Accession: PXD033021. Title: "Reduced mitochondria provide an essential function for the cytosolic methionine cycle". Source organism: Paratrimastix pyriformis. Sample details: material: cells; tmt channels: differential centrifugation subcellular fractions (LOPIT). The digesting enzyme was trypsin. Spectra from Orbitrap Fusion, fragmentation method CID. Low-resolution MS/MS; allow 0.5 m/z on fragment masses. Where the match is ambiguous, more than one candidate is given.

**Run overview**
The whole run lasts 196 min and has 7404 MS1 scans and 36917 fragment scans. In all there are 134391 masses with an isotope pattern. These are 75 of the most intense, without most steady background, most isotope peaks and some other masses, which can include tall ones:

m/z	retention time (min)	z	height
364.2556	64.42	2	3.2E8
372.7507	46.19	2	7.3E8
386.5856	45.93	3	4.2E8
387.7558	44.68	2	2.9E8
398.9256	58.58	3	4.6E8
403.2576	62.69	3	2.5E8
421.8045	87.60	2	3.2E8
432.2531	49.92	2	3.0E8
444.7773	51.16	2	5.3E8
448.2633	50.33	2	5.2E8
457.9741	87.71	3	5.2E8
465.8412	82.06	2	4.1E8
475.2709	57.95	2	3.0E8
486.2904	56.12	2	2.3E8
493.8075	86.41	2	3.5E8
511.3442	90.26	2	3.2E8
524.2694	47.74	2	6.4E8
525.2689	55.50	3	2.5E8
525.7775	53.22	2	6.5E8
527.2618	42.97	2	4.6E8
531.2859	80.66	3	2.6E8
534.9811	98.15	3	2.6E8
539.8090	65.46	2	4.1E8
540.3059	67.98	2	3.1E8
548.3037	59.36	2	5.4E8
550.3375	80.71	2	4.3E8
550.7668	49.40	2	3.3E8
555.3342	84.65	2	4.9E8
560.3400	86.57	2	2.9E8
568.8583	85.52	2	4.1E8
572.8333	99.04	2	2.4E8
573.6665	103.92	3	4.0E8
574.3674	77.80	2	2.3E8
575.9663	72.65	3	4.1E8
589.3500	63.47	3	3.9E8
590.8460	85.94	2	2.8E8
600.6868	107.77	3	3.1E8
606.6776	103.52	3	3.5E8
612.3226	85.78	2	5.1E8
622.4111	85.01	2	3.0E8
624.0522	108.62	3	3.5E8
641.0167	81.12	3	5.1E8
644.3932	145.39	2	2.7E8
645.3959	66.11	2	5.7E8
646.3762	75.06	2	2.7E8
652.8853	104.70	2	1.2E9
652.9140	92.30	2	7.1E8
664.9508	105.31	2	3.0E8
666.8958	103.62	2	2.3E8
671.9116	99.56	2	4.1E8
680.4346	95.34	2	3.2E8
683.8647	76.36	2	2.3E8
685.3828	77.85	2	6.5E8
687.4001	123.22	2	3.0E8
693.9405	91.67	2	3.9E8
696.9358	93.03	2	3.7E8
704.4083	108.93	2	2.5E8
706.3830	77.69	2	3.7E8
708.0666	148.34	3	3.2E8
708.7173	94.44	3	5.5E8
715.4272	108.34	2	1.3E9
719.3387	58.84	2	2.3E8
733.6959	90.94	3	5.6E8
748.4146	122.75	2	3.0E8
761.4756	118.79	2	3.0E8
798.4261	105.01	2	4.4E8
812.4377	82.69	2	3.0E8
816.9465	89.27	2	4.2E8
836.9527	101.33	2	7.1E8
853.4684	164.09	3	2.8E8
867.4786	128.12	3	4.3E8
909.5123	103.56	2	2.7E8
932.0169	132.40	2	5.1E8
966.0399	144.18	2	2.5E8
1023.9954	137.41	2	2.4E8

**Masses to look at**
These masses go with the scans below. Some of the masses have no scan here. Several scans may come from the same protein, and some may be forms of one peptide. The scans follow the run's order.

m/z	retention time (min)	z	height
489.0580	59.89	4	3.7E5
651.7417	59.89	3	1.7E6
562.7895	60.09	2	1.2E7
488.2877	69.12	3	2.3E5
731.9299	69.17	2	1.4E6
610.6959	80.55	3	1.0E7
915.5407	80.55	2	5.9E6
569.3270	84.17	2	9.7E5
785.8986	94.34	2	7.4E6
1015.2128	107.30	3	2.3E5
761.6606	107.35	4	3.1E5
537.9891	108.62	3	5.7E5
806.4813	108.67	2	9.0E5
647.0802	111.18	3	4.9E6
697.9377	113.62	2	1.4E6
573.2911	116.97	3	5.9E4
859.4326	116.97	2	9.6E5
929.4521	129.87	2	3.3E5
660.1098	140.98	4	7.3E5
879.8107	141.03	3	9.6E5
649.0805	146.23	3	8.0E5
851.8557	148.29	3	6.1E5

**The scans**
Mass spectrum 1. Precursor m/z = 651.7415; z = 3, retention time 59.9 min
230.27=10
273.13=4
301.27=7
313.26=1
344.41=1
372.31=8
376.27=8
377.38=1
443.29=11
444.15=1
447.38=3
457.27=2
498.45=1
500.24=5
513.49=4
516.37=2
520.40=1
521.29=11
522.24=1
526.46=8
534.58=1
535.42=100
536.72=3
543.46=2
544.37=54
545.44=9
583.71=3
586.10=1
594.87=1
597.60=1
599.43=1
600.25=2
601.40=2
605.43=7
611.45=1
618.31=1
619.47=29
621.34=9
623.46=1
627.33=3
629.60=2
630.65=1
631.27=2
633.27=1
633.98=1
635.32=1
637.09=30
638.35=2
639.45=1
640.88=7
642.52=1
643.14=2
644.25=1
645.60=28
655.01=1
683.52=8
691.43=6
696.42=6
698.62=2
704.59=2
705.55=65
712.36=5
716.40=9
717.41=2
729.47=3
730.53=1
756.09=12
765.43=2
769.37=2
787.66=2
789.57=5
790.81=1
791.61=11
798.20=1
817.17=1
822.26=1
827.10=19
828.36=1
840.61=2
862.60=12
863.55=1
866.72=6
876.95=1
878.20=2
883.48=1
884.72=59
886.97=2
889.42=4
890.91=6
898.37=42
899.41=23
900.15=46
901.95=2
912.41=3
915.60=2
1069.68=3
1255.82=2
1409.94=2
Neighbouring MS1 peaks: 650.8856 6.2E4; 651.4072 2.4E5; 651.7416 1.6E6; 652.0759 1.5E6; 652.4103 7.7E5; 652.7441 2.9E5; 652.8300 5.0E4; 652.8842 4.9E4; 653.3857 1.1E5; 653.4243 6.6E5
Peak assignments: 376.27 = y1 +K(+229.16), 447.38 = y2 +A, 716.40 = y5 +ATP, 884.72 = y7 +PA, 621.34 = y8++ +K(+229.16), 756.09 = y11++ +TPA, 791.61 = y12++ +A, 827.10 = y13++ +A, 301.27 = b1 +(+229.16)-A, 372.31 = b2 +A, 443.29 = b3 +A, 712.36 = b6 +TPA, 1069.68 = b7 +K(+229.16), 535.42 = b7++, 619.47 = b9++ +PA, 789.57 = b13++, 627.33 = y4-H2O, 544.37 = y3 or b4, 705.55 = y10++ or b11++, 377.38 = y1 13C, 444.15 = b3 13C, 717.41 = y5 13C
Ranked matches:
- (+229.16)-AAATPAK(+229.16)PAATPAK(+229.16) [0.99]
Protein: Centromere/microtubule-binding protein cbf5 (PAPYR_3224, A0ABQ8UN45)

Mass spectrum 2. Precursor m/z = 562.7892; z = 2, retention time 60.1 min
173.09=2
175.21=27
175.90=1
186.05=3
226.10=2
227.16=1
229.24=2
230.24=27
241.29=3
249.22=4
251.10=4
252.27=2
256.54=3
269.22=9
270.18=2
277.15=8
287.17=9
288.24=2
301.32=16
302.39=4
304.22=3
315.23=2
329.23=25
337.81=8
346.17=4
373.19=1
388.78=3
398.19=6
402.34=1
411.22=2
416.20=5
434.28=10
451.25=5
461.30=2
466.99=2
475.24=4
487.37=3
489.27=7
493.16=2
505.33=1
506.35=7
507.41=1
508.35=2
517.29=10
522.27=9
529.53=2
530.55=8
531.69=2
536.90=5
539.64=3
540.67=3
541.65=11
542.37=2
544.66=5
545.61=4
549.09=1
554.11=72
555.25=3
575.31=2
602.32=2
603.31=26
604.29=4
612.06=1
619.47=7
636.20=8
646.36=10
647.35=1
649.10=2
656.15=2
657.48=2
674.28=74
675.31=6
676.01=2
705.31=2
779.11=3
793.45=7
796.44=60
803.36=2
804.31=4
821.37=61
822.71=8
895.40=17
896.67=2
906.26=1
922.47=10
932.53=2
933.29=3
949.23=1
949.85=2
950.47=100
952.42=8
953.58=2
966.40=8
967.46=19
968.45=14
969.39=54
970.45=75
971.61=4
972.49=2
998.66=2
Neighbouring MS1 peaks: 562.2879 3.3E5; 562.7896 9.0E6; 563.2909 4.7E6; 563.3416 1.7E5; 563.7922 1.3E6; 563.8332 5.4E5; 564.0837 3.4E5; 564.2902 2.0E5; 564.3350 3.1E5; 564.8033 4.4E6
Peak assignments: 175.21 = y1 +R, 304.22 = y2 +E, 451.25 = y3 +F, 522.27 = y4 +A, 636.20 = y5 +N, 796.44 = y6 +C(+57.02), 329.23 = b1 +(+229.16)-V, 489.27 = b2 +C(+57.02), 603.31 = b3 +N, 674.28 = b4 +A, 821.37 = b5 +F, 950.47 = b6 +E, 287.17 = y2-NH3, 434.28 = y3-NH3, 804.31 = b5-NH3, 932.53 = b6-H2O, 301.32 = a1, 461.30 = a2, 646.36 = a4, 793.45 = a5, 922.47 = a6, 554.11 = p-H2O++, 604.29 = b3 13C, 675.31 = b4 13C
Ranked matches:
- (+229.16)-VC(+57.02)NAFER [0.99]
Protein: Ribosomal RNA small subunit methyltransferase NEP1 (PAPYR_2364, A0ABQ8UUT8)

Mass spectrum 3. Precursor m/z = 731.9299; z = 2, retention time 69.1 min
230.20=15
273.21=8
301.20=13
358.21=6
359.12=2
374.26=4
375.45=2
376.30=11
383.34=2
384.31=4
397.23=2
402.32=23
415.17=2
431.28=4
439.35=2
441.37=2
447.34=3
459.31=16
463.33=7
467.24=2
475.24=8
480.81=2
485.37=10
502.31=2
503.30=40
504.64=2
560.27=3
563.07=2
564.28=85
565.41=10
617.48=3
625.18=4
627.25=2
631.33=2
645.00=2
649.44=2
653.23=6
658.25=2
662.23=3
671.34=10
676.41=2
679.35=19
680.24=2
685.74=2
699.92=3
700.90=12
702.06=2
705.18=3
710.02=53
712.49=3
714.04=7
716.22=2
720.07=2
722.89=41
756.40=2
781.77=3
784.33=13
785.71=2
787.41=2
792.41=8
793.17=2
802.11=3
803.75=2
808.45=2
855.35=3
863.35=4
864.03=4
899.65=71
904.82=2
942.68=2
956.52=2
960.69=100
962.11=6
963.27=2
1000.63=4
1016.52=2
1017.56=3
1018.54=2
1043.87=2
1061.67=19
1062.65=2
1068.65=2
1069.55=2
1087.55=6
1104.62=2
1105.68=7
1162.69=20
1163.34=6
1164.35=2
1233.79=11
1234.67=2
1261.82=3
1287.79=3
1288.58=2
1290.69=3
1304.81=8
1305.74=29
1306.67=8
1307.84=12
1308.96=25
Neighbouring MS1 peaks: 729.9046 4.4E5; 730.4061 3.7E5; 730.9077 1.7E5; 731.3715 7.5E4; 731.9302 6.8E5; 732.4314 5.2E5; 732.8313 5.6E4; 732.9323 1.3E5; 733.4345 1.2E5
Peak assignments: 376.30 = y1 +K(+229.16), 463.33 = y2 +S, 564.28 = y3 +T, 679.35 = y4 +D, 792.41 = y5 +I, 960.69 = y7 +PA, 480.81 = y7++, 1061.67 = y8 +T, 1162.69 = y9 +T, 301.20 = b1 +(+229.16)-A, 402.32 = b2 +T, 503.30 = b3 +T, 671.34 = b5 +PA, 784.33 = b6 +I, 899.65 = b7 +D, 1000.63 = b8 +T, 1087.55 = b9 +S, 358.21 = y1-H2O, 942.68 = y7-H2O, 384.31 = b2-H2O, 485.37 = b3-H2O, 273.21 = a1, 374.26 = a2, 475.24 = a3, 722.89 = p-H2O++, 565.41 = y3 13C, 680.24 = y4 13C, 1062.65 = y8 13C
Ranked matches:
- (+229.16)-ATTPAIDTSK(+229.16) [0.99]
Protein: Centromere/microtubule-binding protein cbf5 (PAPYR_3224, A0ABQ8UN45)

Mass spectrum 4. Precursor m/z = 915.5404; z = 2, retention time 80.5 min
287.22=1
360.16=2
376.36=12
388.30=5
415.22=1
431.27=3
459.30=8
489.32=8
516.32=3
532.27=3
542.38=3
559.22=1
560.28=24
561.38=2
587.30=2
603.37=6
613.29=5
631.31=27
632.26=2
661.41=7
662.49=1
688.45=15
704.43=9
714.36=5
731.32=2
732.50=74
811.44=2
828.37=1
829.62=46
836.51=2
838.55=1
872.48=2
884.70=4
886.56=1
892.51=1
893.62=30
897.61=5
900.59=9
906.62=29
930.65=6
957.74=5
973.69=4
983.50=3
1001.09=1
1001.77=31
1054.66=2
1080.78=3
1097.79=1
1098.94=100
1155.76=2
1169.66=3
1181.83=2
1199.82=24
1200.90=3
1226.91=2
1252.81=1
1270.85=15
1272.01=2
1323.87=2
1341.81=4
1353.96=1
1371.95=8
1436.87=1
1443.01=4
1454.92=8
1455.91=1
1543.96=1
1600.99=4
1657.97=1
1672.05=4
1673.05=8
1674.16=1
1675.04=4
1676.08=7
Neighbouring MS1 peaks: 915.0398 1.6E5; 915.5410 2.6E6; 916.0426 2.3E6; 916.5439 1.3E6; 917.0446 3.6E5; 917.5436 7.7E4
Peak assignments: 376.36 = y1 +K(+229.16), 489.32 = y2 +L, 661.41 = y4 +TA, 930.65 = y7 +TPA, 1001.77 = y8 +A, 1098.94 = y9 +P, 1199.82 = y10 +T, 1371.95 = y12 +TA, 1443.01 = y13 +A, 388.30 = b2 +(+229.16)-GT, 459.30 = b3 +A, 560.28 = b4 +T, 631.31 = b5 +A, 900.59 = b8 +TPA, 1169.66 = b11 +TPA, 1341.81 = b13 +TA, 1454.92 = b14 +L, 613.29 = b5-H2O, 360.16 = a2, 431.27 = a3, 532.27 = a4, 603.37 = a5, 704.43 = a6, 973.69 = a9, 732.50 = b6 or y5, 829.62 = y6 or b7, 1270.85 = y11 or b12, 906.62 = p-H2O++, 561.38 = b4 13C, 632.26 = b5 13C, 662.49 = y4 13C, 1200.90 = y10 13C, 1455.91 = b14 13C
Ranked matches:
- (+229.16)-GTATATPATPATALK(+229.16) [0.99]
Protein: Centromere/microtubule-binding protein cbf5 (PAPYR_3224, A0ABQ8UN45)

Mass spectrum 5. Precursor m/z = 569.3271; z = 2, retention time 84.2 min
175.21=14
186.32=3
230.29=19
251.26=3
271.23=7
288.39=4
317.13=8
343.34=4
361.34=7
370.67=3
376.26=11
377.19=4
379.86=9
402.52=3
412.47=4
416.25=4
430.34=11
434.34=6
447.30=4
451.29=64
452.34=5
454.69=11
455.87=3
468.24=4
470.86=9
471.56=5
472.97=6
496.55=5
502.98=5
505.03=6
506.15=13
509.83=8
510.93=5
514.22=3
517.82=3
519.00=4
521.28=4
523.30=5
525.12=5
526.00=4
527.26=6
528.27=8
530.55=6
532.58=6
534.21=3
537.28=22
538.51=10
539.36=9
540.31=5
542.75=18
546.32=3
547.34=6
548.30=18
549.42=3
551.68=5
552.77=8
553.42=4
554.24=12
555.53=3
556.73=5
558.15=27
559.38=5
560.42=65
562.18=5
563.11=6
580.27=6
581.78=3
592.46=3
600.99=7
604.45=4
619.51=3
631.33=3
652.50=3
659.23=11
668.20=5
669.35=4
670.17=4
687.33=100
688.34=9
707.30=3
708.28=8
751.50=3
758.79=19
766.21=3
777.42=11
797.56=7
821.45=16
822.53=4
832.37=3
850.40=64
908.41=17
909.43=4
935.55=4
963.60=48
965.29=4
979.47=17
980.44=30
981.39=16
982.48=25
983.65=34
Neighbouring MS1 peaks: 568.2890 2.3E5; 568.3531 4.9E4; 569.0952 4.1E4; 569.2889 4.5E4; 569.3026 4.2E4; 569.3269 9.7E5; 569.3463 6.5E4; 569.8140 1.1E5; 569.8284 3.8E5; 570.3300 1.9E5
Peak assignments: 175.21 = y1 +R, 451.29 = y3 +YL, 580.27 = y4 +E, 708.28 = y5 +Q, 821.45 = y6 +L, 317.13 = b1 +(+229.16)-S, 430.34 = b2 +L, 558.15 = b3 +Q, 687.33 = b4 +E, 850.40 = b5 +Y, 963.60 = b6 +L, 271.23 = y2-NH3, 832.37 = b5-H2O, 560.42 = p-H2O++, 452.34 = y3 13C, 688.34 = b4 13C
Ranked matches:
- (+229.16)-SLQEYLR [0.99]
Protein: Centromere/microtubule-binding protein cbf5 (PAPYR_3224, A0ABQ8UN45)

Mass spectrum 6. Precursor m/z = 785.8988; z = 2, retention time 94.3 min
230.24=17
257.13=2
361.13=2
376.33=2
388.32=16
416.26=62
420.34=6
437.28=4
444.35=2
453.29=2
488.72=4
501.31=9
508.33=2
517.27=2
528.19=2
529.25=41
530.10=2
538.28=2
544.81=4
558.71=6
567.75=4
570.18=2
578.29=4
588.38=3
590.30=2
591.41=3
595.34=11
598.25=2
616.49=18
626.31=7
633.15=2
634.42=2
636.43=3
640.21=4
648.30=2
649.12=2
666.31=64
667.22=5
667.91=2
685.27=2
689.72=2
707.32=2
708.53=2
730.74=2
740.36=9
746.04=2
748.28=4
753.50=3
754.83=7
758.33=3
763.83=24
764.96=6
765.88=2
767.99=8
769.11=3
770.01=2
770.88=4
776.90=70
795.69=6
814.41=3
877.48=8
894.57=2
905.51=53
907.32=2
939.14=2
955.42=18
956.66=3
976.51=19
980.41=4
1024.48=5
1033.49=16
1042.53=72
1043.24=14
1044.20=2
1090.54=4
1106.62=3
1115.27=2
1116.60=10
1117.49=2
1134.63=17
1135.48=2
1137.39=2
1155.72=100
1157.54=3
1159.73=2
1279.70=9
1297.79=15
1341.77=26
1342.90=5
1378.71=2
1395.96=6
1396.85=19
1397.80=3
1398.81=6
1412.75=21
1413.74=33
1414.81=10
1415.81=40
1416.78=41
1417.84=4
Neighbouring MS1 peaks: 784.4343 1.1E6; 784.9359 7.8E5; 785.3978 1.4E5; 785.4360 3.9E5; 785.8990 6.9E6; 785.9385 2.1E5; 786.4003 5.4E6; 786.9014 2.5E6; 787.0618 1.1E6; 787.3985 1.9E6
Peak assignments: 437.28 = y3 +YVR, 538.28 = y4 +T, 595.34 = y5 +G, 666.31 = y6 +A, 955.42 = y8 +C(+57.02)E, 1042.53 = y9 +S, 1155.72 = y10 +I, 416.26 = b1 +(+229.16)-W, 529.25 = b2 +I, 616.49 = b3 +S, 905.51 = b5 +C(+57.02)E, 976.51 = b6 +A, 1033.49 = b7 +G, 1134.63 = b8 +T, 1297.79 = b9 +Y, 1396.85 = b10 +V, 420.34 = y3-NH3, 648.30 = y6-H2O, 1024.48 = y9-H2O, 758.33 = b4-H2O, 1116.60 = b8-H2O, 1279.70 = b9-H2O, 1378.71 = b10-H2O, 388.32 = a1, 501.31 = a2, 588.38 = a3, 877.48 = a5, 1106.62 = a8, 776.90 = p-H2O++, 530.10 = b2 13C, 667.22 = y6 13C, 1117.49 = b8-H2O 13C, 1135.48 = b8 13C, 1397.80 = b10 13C
Ranked matches:
- (+229.16)-WISC(+57.02)EAGTYVR [0.99]
Protein: Centromere/microtubule-binding protein cbf5 (PAPYR_3224, A0ABQ8UN45)

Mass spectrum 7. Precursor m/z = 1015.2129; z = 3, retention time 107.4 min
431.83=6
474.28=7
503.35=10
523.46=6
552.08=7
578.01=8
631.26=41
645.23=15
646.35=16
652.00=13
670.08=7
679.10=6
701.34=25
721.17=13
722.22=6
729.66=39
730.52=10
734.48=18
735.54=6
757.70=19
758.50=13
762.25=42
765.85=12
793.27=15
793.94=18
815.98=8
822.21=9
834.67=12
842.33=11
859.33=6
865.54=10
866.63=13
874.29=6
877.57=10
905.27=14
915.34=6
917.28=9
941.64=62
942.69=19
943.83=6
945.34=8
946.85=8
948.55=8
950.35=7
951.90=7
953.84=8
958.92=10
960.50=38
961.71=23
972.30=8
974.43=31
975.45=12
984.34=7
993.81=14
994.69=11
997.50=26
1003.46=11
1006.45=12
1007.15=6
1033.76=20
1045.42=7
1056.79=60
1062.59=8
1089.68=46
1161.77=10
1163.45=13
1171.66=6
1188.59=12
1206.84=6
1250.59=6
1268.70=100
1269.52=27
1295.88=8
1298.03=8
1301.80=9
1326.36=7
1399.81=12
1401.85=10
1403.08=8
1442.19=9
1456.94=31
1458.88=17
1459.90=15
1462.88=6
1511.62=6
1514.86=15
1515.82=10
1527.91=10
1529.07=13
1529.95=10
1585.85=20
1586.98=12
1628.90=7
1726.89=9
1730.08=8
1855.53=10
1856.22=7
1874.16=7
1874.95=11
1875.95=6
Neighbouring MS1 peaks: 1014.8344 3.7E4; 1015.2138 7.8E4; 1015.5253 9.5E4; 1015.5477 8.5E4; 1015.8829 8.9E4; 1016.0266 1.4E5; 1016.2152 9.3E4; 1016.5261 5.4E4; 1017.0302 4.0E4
Peak assignments: 960.50 = y7, 1458.88 = y12, 729.66 = y12++, 765.85 = y13++ +A, 822.21 = y14++ +I, 652.00 = b10++, 1401.85 = b11 +V, 1514.86 = b12 +I, 1585.85 = b13 +A, 842.33 = b14++ +P, 941.64 = b16++ +QA, 1033.76 = b18-H2O++, 1459.90 = y12 13C, 1515.82 = b12 13C, 1586.98 = b13 13C
Ranked matches:
- (+229.16)-SVAQQAETEEVIAPQATTPAIDTSK(+229.16) [0.90]
Protein: Centromere/microtubule-binding protein cbf5 (PAPYR_3224, A0ABQ8UN45)

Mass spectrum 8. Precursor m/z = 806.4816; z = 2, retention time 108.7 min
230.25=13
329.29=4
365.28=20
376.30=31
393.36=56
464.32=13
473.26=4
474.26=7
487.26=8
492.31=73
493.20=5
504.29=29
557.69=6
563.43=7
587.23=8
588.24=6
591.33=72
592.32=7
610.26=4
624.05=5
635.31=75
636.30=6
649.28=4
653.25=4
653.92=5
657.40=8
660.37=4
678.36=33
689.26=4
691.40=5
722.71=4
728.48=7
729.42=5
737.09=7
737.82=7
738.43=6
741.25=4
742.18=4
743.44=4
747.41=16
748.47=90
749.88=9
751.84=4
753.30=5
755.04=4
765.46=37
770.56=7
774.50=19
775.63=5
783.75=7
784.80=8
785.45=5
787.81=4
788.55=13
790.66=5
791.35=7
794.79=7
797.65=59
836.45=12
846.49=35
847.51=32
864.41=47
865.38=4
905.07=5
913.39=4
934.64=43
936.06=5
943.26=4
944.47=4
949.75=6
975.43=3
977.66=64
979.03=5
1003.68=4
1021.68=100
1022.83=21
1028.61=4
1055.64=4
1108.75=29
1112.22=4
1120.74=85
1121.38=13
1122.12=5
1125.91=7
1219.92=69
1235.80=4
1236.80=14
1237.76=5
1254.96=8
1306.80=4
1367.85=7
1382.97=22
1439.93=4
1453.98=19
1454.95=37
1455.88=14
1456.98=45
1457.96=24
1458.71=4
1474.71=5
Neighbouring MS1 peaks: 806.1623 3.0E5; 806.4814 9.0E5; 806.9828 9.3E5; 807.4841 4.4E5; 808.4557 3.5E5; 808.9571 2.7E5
Peak assignments: 376.30 = y1 +K(+229.16), 504.29 = y2 +Q, 635.31 = y3 +M, 748.47 = y4 +I, 847.51 = y5 +V, 934.64 = y6 +S, 1021.68 = y7 +S, 1120.74 = y8 +V, 1219.92 = y9 +V, 393.36 = b1 +(+229.16)-Y, 492.31 = b2 +V, 591.33 = b3 +V, 678.36 = b4 +S, 765.46 = b5 +S, 864.41 = b6 +V, 977.66 = b7 +I, 1108.75 = b8 +M, 1236.80 = b9 +Q, 487.26 = y2-NH3, 1003.68 = y7-H2O, 474.26 = b2-H2O, 660.37 = b4-H2O, 747.41 = b5-H2O, 846.49 = b6-H2O, 365.28 = a1, 464.32 = a2, 563.43 = a3, 836.45 = a6, 797.65 = p-H2O++, 493.20 = b2 13C, 592.32 = b3 13C, 636.30 = y3 13C, 865.38 = b6 13C, 1022.83 = y7 13C, 1237.76 = b9 13C
Ranked matches:
- (+229.16)-YVVSSVIMQK(+229.16) [0.99]
Protein: Dynein light chain Tctex-type 1 (PAPYR_2528, A0ABQ8UPI8)

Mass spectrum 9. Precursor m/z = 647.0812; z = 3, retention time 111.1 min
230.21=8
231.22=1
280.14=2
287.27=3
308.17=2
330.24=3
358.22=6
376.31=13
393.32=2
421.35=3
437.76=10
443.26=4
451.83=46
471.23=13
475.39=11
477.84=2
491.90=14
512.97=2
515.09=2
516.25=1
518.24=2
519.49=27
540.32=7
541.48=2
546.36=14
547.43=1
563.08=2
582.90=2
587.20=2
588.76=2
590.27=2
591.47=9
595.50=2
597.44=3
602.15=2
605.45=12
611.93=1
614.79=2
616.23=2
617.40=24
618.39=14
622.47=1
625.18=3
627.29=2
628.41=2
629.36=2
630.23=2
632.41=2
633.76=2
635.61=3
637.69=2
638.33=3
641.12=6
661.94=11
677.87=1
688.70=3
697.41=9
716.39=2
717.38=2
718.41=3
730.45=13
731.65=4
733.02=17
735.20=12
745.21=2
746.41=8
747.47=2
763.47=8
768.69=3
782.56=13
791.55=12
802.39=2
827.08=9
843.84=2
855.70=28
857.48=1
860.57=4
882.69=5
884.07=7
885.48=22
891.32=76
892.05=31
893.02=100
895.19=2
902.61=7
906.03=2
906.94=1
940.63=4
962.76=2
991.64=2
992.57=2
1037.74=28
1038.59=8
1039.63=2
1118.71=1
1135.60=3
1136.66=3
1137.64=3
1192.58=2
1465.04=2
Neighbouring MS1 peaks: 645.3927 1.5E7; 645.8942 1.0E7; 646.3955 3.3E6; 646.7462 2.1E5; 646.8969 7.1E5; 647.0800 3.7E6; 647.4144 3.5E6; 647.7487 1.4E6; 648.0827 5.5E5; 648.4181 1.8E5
Peak assignments: 376.31 = y1 +K(+229.16), 475.39 = y2 +V, 546.36 = y3 +A, 617.40 = y4 +A, 730.45 = y5 +I, 940.63 = y7 +PL, 1037.74 = y8 +P, 519.49 = y8++, 597.44 = y9++ +R, 735.20 = y11++ +FQ, 791.55 = y12++ +L, 827.08 = y13++ +A, 287.27 = b1 +(+229.16)-G, 471.23 = b3 +AL, 746.41 = b5 +FQ, 902.61 = b6 +R, 451.83 = b6++, 605.45 = b9++ +PPL, 697.41 = b11++ +IA, 733.02 = b12++ +A, 782.56 = b13++ +V, 885.48 = b6-NH3, 330.24 = a2, 443.26 = a3, 718.41 = a5, 641.12 = p-H2O+++, 547.43 = y3 13C, 731.65 = y5 13C, 747.47 = b5 13C, 1038.59 = y8 13C
Ranked matches:
- (+229.16)-GALFQRPPLIAAVK(+229.16) [0.99]
Protein: Centromere/microtubule-binding protein cbf5 (PAPYR_3224, A0ABQ8UN45)

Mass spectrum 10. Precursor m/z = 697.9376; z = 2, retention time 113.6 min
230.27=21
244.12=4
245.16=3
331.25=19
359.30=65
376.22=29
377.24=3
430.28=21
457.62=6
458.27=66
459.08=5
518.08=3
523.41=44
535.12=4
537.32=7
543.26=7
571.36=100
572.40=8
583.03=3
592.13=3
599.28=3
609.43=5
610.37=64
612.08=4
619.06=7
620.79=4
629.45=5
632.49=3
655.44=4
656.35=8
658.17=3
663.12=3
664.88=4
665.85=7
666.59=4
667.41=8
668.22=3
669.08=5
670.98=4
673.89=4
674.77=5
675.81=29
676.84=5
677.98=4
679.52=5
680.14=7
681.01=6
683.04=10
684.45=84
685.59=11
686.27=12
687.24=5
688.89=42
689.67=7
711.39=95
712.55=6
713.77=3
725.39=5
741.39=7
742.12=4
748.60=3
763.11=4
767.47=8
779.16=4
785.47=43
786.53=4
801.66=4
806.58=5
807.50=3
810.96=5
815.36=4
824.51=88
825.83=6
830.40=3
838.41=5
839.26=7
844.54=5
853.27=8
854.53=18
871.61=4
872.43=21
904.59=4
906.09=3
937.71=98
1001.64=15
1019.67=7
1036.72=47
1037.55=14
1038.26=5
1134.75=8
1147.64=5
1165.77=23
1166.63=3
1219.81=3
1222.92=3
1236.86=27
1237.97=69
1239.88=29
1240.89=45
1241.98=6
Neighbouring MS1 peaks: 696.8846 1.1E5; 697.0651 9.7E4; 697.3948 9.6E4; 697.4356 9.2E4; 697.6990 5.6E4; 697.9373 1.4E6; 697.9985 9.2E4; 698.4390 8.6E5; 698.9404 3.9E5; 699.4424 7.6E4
Peak assignments: 376.22 = y1 +K(+229.16), 523.41 = y2 +F, 610.37 = y3 +S, 711.39 = y4 +T, 824.51 = y5 +L, 937.71 = y6 +L, 1036.72 = y7 +V, 359.30 = b1 +(+229.16)-E, 458.27 = b2 +V, 571.36 = b3 +L, 684.45 = b4 +L, 785.47 = b5 +T, 872.43 = b6 +S, 806.58 = y5-H2O, 767.47 = b5-H2O, 854.53 = b6-H2O, 1001.64 = b7-H2O, 331.25 = a1, 430.28 = a2, 844.54 = a6, 688.89 = p-H2O++, 377.24 = y1 13C, 459.08 = b2 13C, 572.40 = b3 13C, 685.59 = b4 13C, 712.55 = y4 13C, 786.53 = b5 13C, 1037.55 = y7 13C
Ranked matches:
- (+229.16)-EVLLTSFK(+229.16) [0.99]
Protein: Centromere/microtubule-binding protein cbf5 (PAPYR_3224, A0ABQ8UN45)

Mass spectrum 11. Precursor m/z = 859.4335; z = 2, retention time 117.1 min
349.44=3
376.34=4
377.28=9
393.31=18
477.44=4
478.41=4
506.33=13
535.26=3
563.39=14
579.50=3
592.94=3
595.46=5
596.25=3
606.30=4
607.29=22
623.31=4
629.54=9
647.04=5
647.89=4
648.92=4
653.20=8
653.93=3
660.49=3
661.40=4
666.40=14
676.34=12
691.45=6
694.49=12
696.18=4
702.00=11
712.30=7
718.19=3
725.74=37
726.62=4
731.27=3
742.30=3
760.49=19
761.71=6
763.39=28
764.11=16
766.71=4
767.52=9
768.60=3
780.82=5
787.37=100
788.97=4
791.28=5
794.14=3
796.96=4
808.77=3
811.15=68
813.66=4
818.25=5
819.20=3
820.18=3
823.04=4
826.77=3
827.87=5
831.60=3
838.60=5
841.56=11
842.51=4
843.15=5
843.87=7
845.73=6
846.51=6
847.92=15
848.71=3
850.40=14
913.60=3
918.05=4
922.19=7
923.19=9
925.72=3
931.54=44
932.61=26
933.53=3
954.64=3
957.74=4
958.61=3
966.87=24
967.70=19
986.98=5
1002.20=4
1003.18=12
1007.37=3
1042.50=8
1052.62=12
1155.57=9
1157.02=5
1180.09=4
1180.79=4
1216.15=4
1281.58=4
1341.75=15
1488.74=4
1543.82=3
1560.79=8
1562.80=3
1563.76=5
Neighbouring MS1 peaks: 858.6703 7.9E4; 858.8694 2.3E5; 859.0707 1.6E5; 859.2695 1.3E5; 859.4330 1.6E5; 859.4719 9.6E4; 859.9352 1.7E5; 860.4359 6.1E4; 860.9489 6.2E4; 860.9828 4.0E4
Against scan 6, this peptide measures about 147.07 Da heavier. Recurring here: that scan's y5, y6, y9 and y10. Shifted by that mass: that scan's b1 to 563.39 (b2 here), b2 to 676.34 (b3 here), b3 to 763.39 (b4 here), b5 to 1052.62 (b6 here), b7 to 1180.79 (b8 here).
Peak assignments: 595.46 = y5, 666.40 = y6 +A, 1042.50 = y9 +SC(+57.02)E, 1155.57 = y10 +I, 1341.75 = y11 +W, 377.28 = b1 +(+229.16)-F, 563.39 = b2 +W, 676.34 = b3 +I, 763.39 = b4 +S, 1052.62 = b6 +C(+57.02)E, 1180.79 = b8 +AG, 1281.58 = b9 +T, 1543.82 = b11 +YV, 850.40 = p-H2O++
Ranked matches:
- (+229.16)-FWISC(+57.02)EAGTYVR [0.90]
Protein: Centromere/microtubule-binding protein cbf5 (PAPYR_3224, A0ABQ8UN45)

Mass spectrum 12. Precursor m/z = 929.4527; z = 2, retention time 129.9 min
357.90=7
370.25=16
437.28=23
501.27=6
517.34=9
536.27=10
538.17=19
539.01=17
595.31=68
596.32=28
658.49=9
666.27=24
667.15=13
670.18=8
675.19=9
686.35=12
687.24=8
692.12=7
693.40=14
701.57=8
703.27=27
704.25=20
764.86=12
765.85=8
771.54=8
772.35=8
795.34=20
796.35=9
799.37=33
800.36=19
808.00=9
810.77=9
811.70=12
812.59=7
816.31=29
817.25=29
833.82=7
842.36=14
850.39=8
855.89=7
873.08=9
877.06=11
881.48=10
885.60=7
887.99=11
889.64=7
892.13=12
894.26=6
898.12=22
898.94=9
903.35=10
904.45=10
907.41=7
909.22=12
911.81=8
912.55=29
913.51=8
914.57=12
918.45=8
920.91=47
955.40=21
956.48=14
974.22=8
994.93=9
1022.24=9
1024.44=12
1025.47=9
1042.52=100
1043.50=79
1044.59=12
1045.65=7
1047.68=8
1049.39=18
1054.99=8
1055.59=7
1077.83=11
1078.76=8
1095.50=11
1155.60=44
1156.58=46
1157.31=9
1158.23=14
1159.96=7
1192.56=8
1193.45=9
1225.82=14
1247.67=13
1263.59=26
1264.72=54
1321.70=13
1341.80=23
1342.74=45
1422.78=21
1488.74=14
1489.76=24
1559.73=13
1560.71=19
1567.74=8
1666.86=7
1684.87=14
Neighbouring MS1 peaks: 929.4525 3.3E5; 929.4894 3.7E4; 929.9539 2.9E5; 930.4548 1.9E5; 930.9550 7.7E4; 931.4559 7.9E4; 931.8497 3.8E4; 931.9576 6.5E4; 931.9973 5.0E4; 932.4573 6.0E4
Relative to scan 11, this peptide measures about 140.04 Da heavier. Shared peaks include scan 11's y5, y6, y9, y10 and y11. Shifted by that mass: scan 11's b1 to 517.34 (b5 here), b2 to 703.27 (b6 here), b3 to 816.31 (b7 here), b4 to 903.35 (b8 here), b6 to 1192.56 (b10 here).
Peak assignments: 437.28 = y3 +YVR, 538.17 = y4 +T, 595.31 = y5 +G, 666.27 = y6 +A, 795.34 = y7 +E, 955.40 = y8 +C(+57.02), 1042.52 = y9 +S, 1155.60 = y10 +I, 1341.80 = y11 +W, 1488.74 = y12 +F, 1559.73 = y13 +A, 370.25 = b4, 517.34 = b5 +F, 703.27 = b6 +W, 816.31 = b7 +I, 903.35 = b8 +S, 1192.56 = b10 +C(+57.02)E, 1263.59 = b11 +A, 1024.44 = y9-H2O, 771.54 = y13-H2O++, 686.35 = b6-NH3, 799.37 = b7-NH3, 885.60 = b8-H2O, 1567.74 = b14-NH3, 1666.86 = b15-NH3, 920.91 = p-H2O++, 596.32 = y5 13C, 667.15 = y6 13C, 796.35 = y7 13C, 800.36 = b7-NH3 13C, 956.48 = y8 13C, 1025.47 = y9-H2O 13C, 1043.50 = y9 13C
Ranked matches:
- NLAAFWISC(+57.02)EAGTYVR [0.99]
Protein: Centromere/microtubule-binding protein cbf5 (PAPYR_3224, A0ABQ8UN45)

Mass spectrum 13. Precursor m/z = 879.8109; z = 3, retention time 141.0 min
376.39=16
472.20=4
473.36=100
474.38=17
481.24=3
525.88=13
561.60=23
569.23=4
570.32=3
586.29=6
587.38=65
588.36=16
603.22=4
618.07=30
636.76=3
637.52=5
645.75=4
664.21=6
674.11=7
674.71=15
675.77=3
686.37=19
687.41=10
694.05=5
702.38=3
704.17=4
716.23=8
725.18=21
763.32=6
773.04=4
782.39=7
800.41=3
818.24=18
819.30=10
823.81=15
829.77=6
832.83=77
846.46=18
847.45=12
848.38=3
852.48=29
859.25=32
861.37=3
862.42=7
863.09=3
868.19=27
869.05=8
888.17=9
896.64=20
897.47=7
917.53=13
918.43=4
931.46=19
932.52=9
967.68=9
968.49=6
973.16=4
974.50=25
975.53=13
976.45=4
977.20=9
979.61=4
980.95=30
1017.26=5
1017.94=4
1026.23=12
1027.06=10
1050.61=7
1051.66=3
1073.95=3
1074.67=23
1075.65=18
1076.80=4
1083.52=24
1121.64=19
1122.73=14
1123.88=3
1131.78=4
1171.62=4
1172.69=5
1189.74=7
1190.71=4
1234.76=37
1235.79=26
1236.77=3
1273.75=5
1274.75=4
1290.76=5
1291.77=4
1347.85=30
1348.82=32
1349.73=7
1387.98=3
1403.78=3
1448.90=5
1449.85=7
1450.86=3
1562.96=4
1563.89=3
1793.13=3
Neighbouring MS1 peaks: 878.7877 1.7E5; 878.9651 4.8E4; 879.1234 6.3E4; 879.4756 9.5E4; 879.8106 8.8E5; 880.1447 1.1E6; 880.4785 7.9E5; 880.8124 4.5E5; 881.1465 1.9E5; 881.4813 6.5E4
Peak assignments: 376.39 = y1 +K(+229.16), 473.36 = y2 +P, 587.38 = y3 +N, 686.37 = y4 +V, 846.46 = y5 +C(+57.02), 917.53 = y6 +A, 974.50 = y7 +G, 1075.65 = y8 +T, 1189.74 = y9 +N, 1290.76 = y10 +T, 1403.78 = y11 +I, 702.38 = y11++, 979.61 = b7, 1050.61 = b8 +A, 525.88 = b8++, 1121.64 = b9 +A, 1234.76 = b10 +I, 618.07 = b10++, 1347.85 = b11 +I, 674.71 = b11++, 1448.90 = b12 +T, 725.18 = b12++, 1562.96 = b13 +N, 832.83 = b14++ +T, 896.64 = b16++ +GA, 1026.23 = b18++ +C(+57.02)V, 1083.52 = b19++ +N, 1171.62 = y9-H2O, 1172.69 = y9-NH3, 773.04 = b13-H2O++, 967.68 = b17-H2O++, 474.38 = y2 13C, 588.36 = y3 13C, 687.41 = y4 13C, 847.45 = y5 13C, 918.43 = y6 13C, 975.53 = y7 13C, 1051.66 = b8 13C, 1076.80 = y8 13C, 1122.73 = b9 13C, 1190.71 = y9 13C, 1235.79 = b10 13C, 1291.77 = y10 13C, 1348.82 = b11 13C, 1563.89 = b13 13C
Ranked matches:
- (+229.16)-FGMVVTDAAIITNTGAC(+57.02)VNPK(+229.16) [0.99]
Protein: Ubiquitin-fold modifier 1 (PAPYR_5996, A0ABQ8ULT7)

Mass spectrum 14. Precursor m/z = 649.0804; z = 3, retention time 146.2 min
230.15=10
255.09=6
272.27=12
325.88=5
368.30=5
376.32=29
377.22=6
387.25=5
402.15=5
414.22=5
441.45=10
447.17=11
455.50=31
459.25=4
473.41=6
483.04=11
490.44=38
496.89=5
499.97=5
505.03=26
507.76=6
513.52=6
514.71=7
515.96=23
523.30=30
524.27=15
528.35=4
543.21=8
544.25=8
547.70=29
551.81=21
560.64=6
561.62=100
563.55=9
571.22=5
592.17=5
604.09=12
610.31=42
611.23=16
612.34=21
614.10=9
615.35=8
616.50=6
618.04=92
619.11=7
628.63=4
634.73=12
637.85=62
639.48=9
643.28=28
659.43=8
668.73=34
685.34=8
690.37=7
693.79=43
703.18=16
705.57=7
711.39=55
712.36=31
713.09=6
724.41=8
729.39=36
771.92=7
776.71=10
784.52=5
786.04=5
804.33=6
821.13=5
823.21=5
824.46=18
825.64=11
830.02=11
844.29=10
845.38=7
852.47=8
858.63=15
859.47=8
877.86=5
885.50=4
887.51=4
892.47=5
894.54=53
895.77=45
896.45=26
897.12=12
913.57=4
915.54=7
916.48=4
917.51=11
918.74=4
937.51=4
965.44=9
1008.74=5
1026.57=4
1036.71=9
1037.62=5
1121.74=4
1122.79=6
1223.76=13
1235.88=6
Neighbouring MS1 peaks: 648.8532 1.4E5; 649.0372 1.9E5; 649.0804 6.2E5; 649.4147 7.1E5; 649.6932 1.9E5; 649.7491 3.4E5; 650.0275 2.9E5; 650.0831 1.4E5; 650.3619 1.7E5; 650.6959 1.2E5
Relative to scan 10, this peptide measures about 550.36 Da heavier. Shared peaks include that scan's y1, y2, y3, y4, y5, y6 and y7. Moved by the same mass: that scan's b2 to 1008.74 (b7 here), b3 to 1121.74 (b8 here).
Peak assignments: 376.32 = y1 +K(+229.16), 523.30 = y2 +F, 610.31 = y3 +S, 711.39 = y4 +T, 824.46 = y5 +L, 937.51 = y6 +L, 1036.71 = y7 +V, 823.21 = y12++, 414.22 = b2 +(+229.16)-AI, 455.50 = b6++, 1008.74 = b7 +V, 505.03 = b7++, 1121.74 = b8 +L, 561.62 = b8++, 618.04 = b9++ +L, 668.73 = b10++ +T, 892.47 = b6-NH3, 643.28 = p-H2O+++, 377.22 = y1 13C, 611.23 = y3 13C, 712.36 = y4 13C, 825.64 = y5 13C, 1037.62 = y7 13C
Ranked matches:
- (+229.16)-AIRPLEVLLTSFK(+229.16) [0.99]
Protein: Centromere/microtubule-binding protein cbf5 (PAPYR_3224, A0ABQ8UN45)

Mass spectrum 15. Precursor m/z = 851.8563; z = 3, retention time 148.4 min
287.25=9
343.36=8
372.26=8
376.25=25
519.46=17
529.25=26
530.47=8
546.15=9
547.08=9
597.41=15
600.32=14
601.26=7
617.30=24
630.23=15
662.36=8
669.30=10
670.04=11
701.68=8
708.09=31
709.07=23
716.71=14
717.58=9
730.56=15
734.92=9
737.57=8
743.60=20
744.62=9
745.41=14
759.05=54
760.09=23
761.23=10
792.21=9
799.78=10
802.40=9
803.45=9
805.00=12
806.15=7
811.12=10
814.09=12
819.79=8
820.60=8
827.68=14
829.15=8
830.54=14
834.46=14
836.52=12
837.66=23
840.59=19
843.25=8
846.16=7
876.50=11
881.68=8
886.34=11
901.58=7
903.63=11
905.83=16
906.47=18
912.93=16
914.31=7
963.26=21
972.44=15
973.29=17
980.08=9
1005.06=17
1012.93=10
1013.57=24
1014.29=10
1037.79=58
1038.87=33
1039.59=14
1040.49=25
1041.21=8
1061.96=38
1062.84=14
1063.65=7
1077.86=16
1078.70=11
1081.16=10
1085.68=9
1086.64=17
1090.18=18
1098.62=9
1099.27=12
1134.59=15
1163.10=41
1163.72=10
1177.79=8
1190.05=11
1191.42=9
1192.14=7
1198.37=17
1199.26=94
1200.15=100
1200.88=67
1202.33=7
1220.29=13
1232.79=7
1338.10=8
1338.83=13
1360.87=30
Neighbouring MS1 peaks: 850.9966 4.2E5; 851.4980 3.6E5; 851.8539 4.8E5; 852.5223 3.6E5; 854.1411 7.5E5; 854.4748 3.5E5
Compared with scan 9, the neutral mass is about 614.33 Da heavier. The peaks in common include scan 9's b1, y1, y5, y8 and y11++. Moved by the same mass, divided by the ion's charge: scan 9's b3 to 1085.68 (b9 here), b5 to 1360.87 (b11 here), b6++ to 759.05 (b12++ here), y13++ to 1134.59 (y19++ here).
Peak assignments: 376.25 = y1 +K(+229.16), 730.56 = y5, 1037.79 = y8 +PPL, 734.92 = y11++ +FQR, 906.47 = y15++, 1077.86 = y18++ +ETL, 1134.59 = y19++ +L, 287.25 = b1 +(+229.16)-G, 743.60 = b5, 901.58 = b7 +TG, 972.44 = b8 +A, 1085.68 = b9 +L, 1232.79 = b10 +F, 1360.87 = b11 +Q, 759.05 = b12++ +R, 617.30 = y4 or b10++, 846.16 = p-H2O+++, 744.62 = b5 13C, 1038.87 = y8 13C
Ranked matches:
- (+229.16)-GLETLTGALFQRPPLIAAVK(+229.16) [0.99]
Protein: Centromere/microtubule-binding protein cbf5 (PAPYR_3224, A0ABQ8UN45)

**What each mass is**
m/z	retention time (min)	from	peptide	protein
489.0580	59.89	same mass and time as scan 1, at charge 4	(+229.16)-AAATPAK(+229.16)PAATPAK(+229.16)	Centromere/microtubule-binding protein cbf5 (A0ABQ8UN45)
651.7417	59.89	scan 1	(+229.16)-AAATPAK(+229.16)PAATPAK(+229.16)	Centromere/microtubule-binding protein cbf5 (A0ABQ8UN45)
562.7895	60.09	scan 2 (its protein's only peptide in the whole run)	(+229.16)-VC(+57.02)NAFER	Ribosomal RNA small subunit methyltransferase NEP1 (A0ABQ8UUT8) (rests on one peptide)
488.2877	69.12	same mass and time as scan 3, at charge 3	(+229.16)-ATTPAIDTSK(+229.16)	Centromere/microtubule-binding protein cbf5 (A0ABQ8UN45)
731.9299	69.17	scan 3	(+229.16)-ATTPAIDTSK(+229.16)	Centromere/microtubule-binding protein cbf5 (A0ABQ8UN45)
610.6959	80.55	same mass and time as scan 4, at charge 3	(+229.16)-GTATATPATPATALK(+229.16)	Centromere/microtubule-binding protein cbf5 (A0ABQ8UN45)
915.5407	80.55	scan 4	(+229.16)-GTATATPATPATALK(+229.16)	Centromere/microtubule-binding protein cbf5 (A0ABQ8UN45)
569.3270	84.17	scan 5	(+229.16)-SLQEYLR	Centromere/microtubule-binding protein cbf5 (A0ABQ8UN45)
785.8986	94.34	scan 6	(+229.16)-WISC(+57.02)EAGTYVR	Centromere/microtubule-binding protein cbf5 (A0ABQ8UN45)
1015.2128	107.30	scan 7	(+229.16)-SVAQQAETEEVIAPQATTPAIDTSK(+229.16)	Centromere/microtubule-binding protein cbf5 (A0ABQ8UN45)
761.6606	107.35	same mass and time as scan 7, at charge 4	(+229.16)-SVAQQAETEEVIAPQATTPAIDTSK(+229.16)	Centromere/microtubule-binding protein cbf5 (A0ABQ8UN45)
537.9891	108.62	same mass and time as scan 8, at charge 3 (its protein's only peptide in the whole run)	(+229.16)-YVVSSVIMQK(+229.16)	Dynein light chain Tctex-type 1 (A0ABQ8UPI8) (rests on one peptide)
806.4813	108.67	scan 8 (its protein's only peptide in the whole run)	(+229.16)-YVVSSVIMQK(+229.16)	Dynein light chain Tctex-type 1 (A0ABQ8UPI8) (rests on one peptide)
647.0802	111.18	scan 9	(+229.16)-GALFQRPPLIAAVK(+229.16)	Centromere/microtubule-binding protein cbf5 (A0ABQ8UN45)
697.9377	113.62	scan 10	(+229.16)-EVLLTSFK(+229.16)	Centromere/microtubule-binding protein cbf5 (A0ABQ8UN45)
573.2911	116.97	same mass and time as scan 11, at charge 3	(+229.16)-FWISC(+57.02)EAGTYVR	Centromere/microtubule-binding protein cbf5 (A0ABQ8UN45)
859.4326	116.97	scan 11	(+229.16)-FWISC(+57.02)EAGTYVR	Centromere/microtubule-binding protein cbf5 (A0ABQ8UN45)
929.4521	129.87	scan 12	NLAAFWISC(+57.02)EAGTYVR	Centromere/microtubule-binding protein cbf5 (A0ABQ8UN45)
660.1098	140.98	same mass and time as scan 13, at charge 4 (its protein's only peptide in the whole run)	(+229.16)-FGMVVTDAAIITNTGAC(+57.02)VNPK(+229.16)	Ubiquitin-fold modifier 1 (A0ABQ8ULT7) (rests on one peptide)
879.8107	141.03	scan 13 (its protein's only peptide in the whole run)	(+229.16)-FGMVVTDAAIITNTGAC(+57.02)VNPK(+229.16)	Ubiquitin-fold modifier 1 (A0ABQ8ULT7) (rests on one peptide)
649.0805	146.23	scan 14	(+229.16)-AIRPLEVLLTSFK(+229.16)	Centromere/microtubule-binding protein cbf5 (A0ABQ8UN45)
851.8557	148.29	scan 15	(+229.16)-GLETLTGALFQRPPLIAAVK(+229.16)	Centromere/microtubule-binding protein cbf5 (A0ABQ8UN45)

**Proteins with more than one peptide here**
- Scans 1, 3, 4, 5, 6, 7, 9, 10, 11, 12, 14 and 15: 12 peptides of Centromere/microtubule-binding protein cbf5 (PAPYR_3224, A0ABQ8UN45). These scans cover residues 5-29, 60-66, 150-169, 190-205, 263-275, 402-416 and 465-478 of its 849 residues.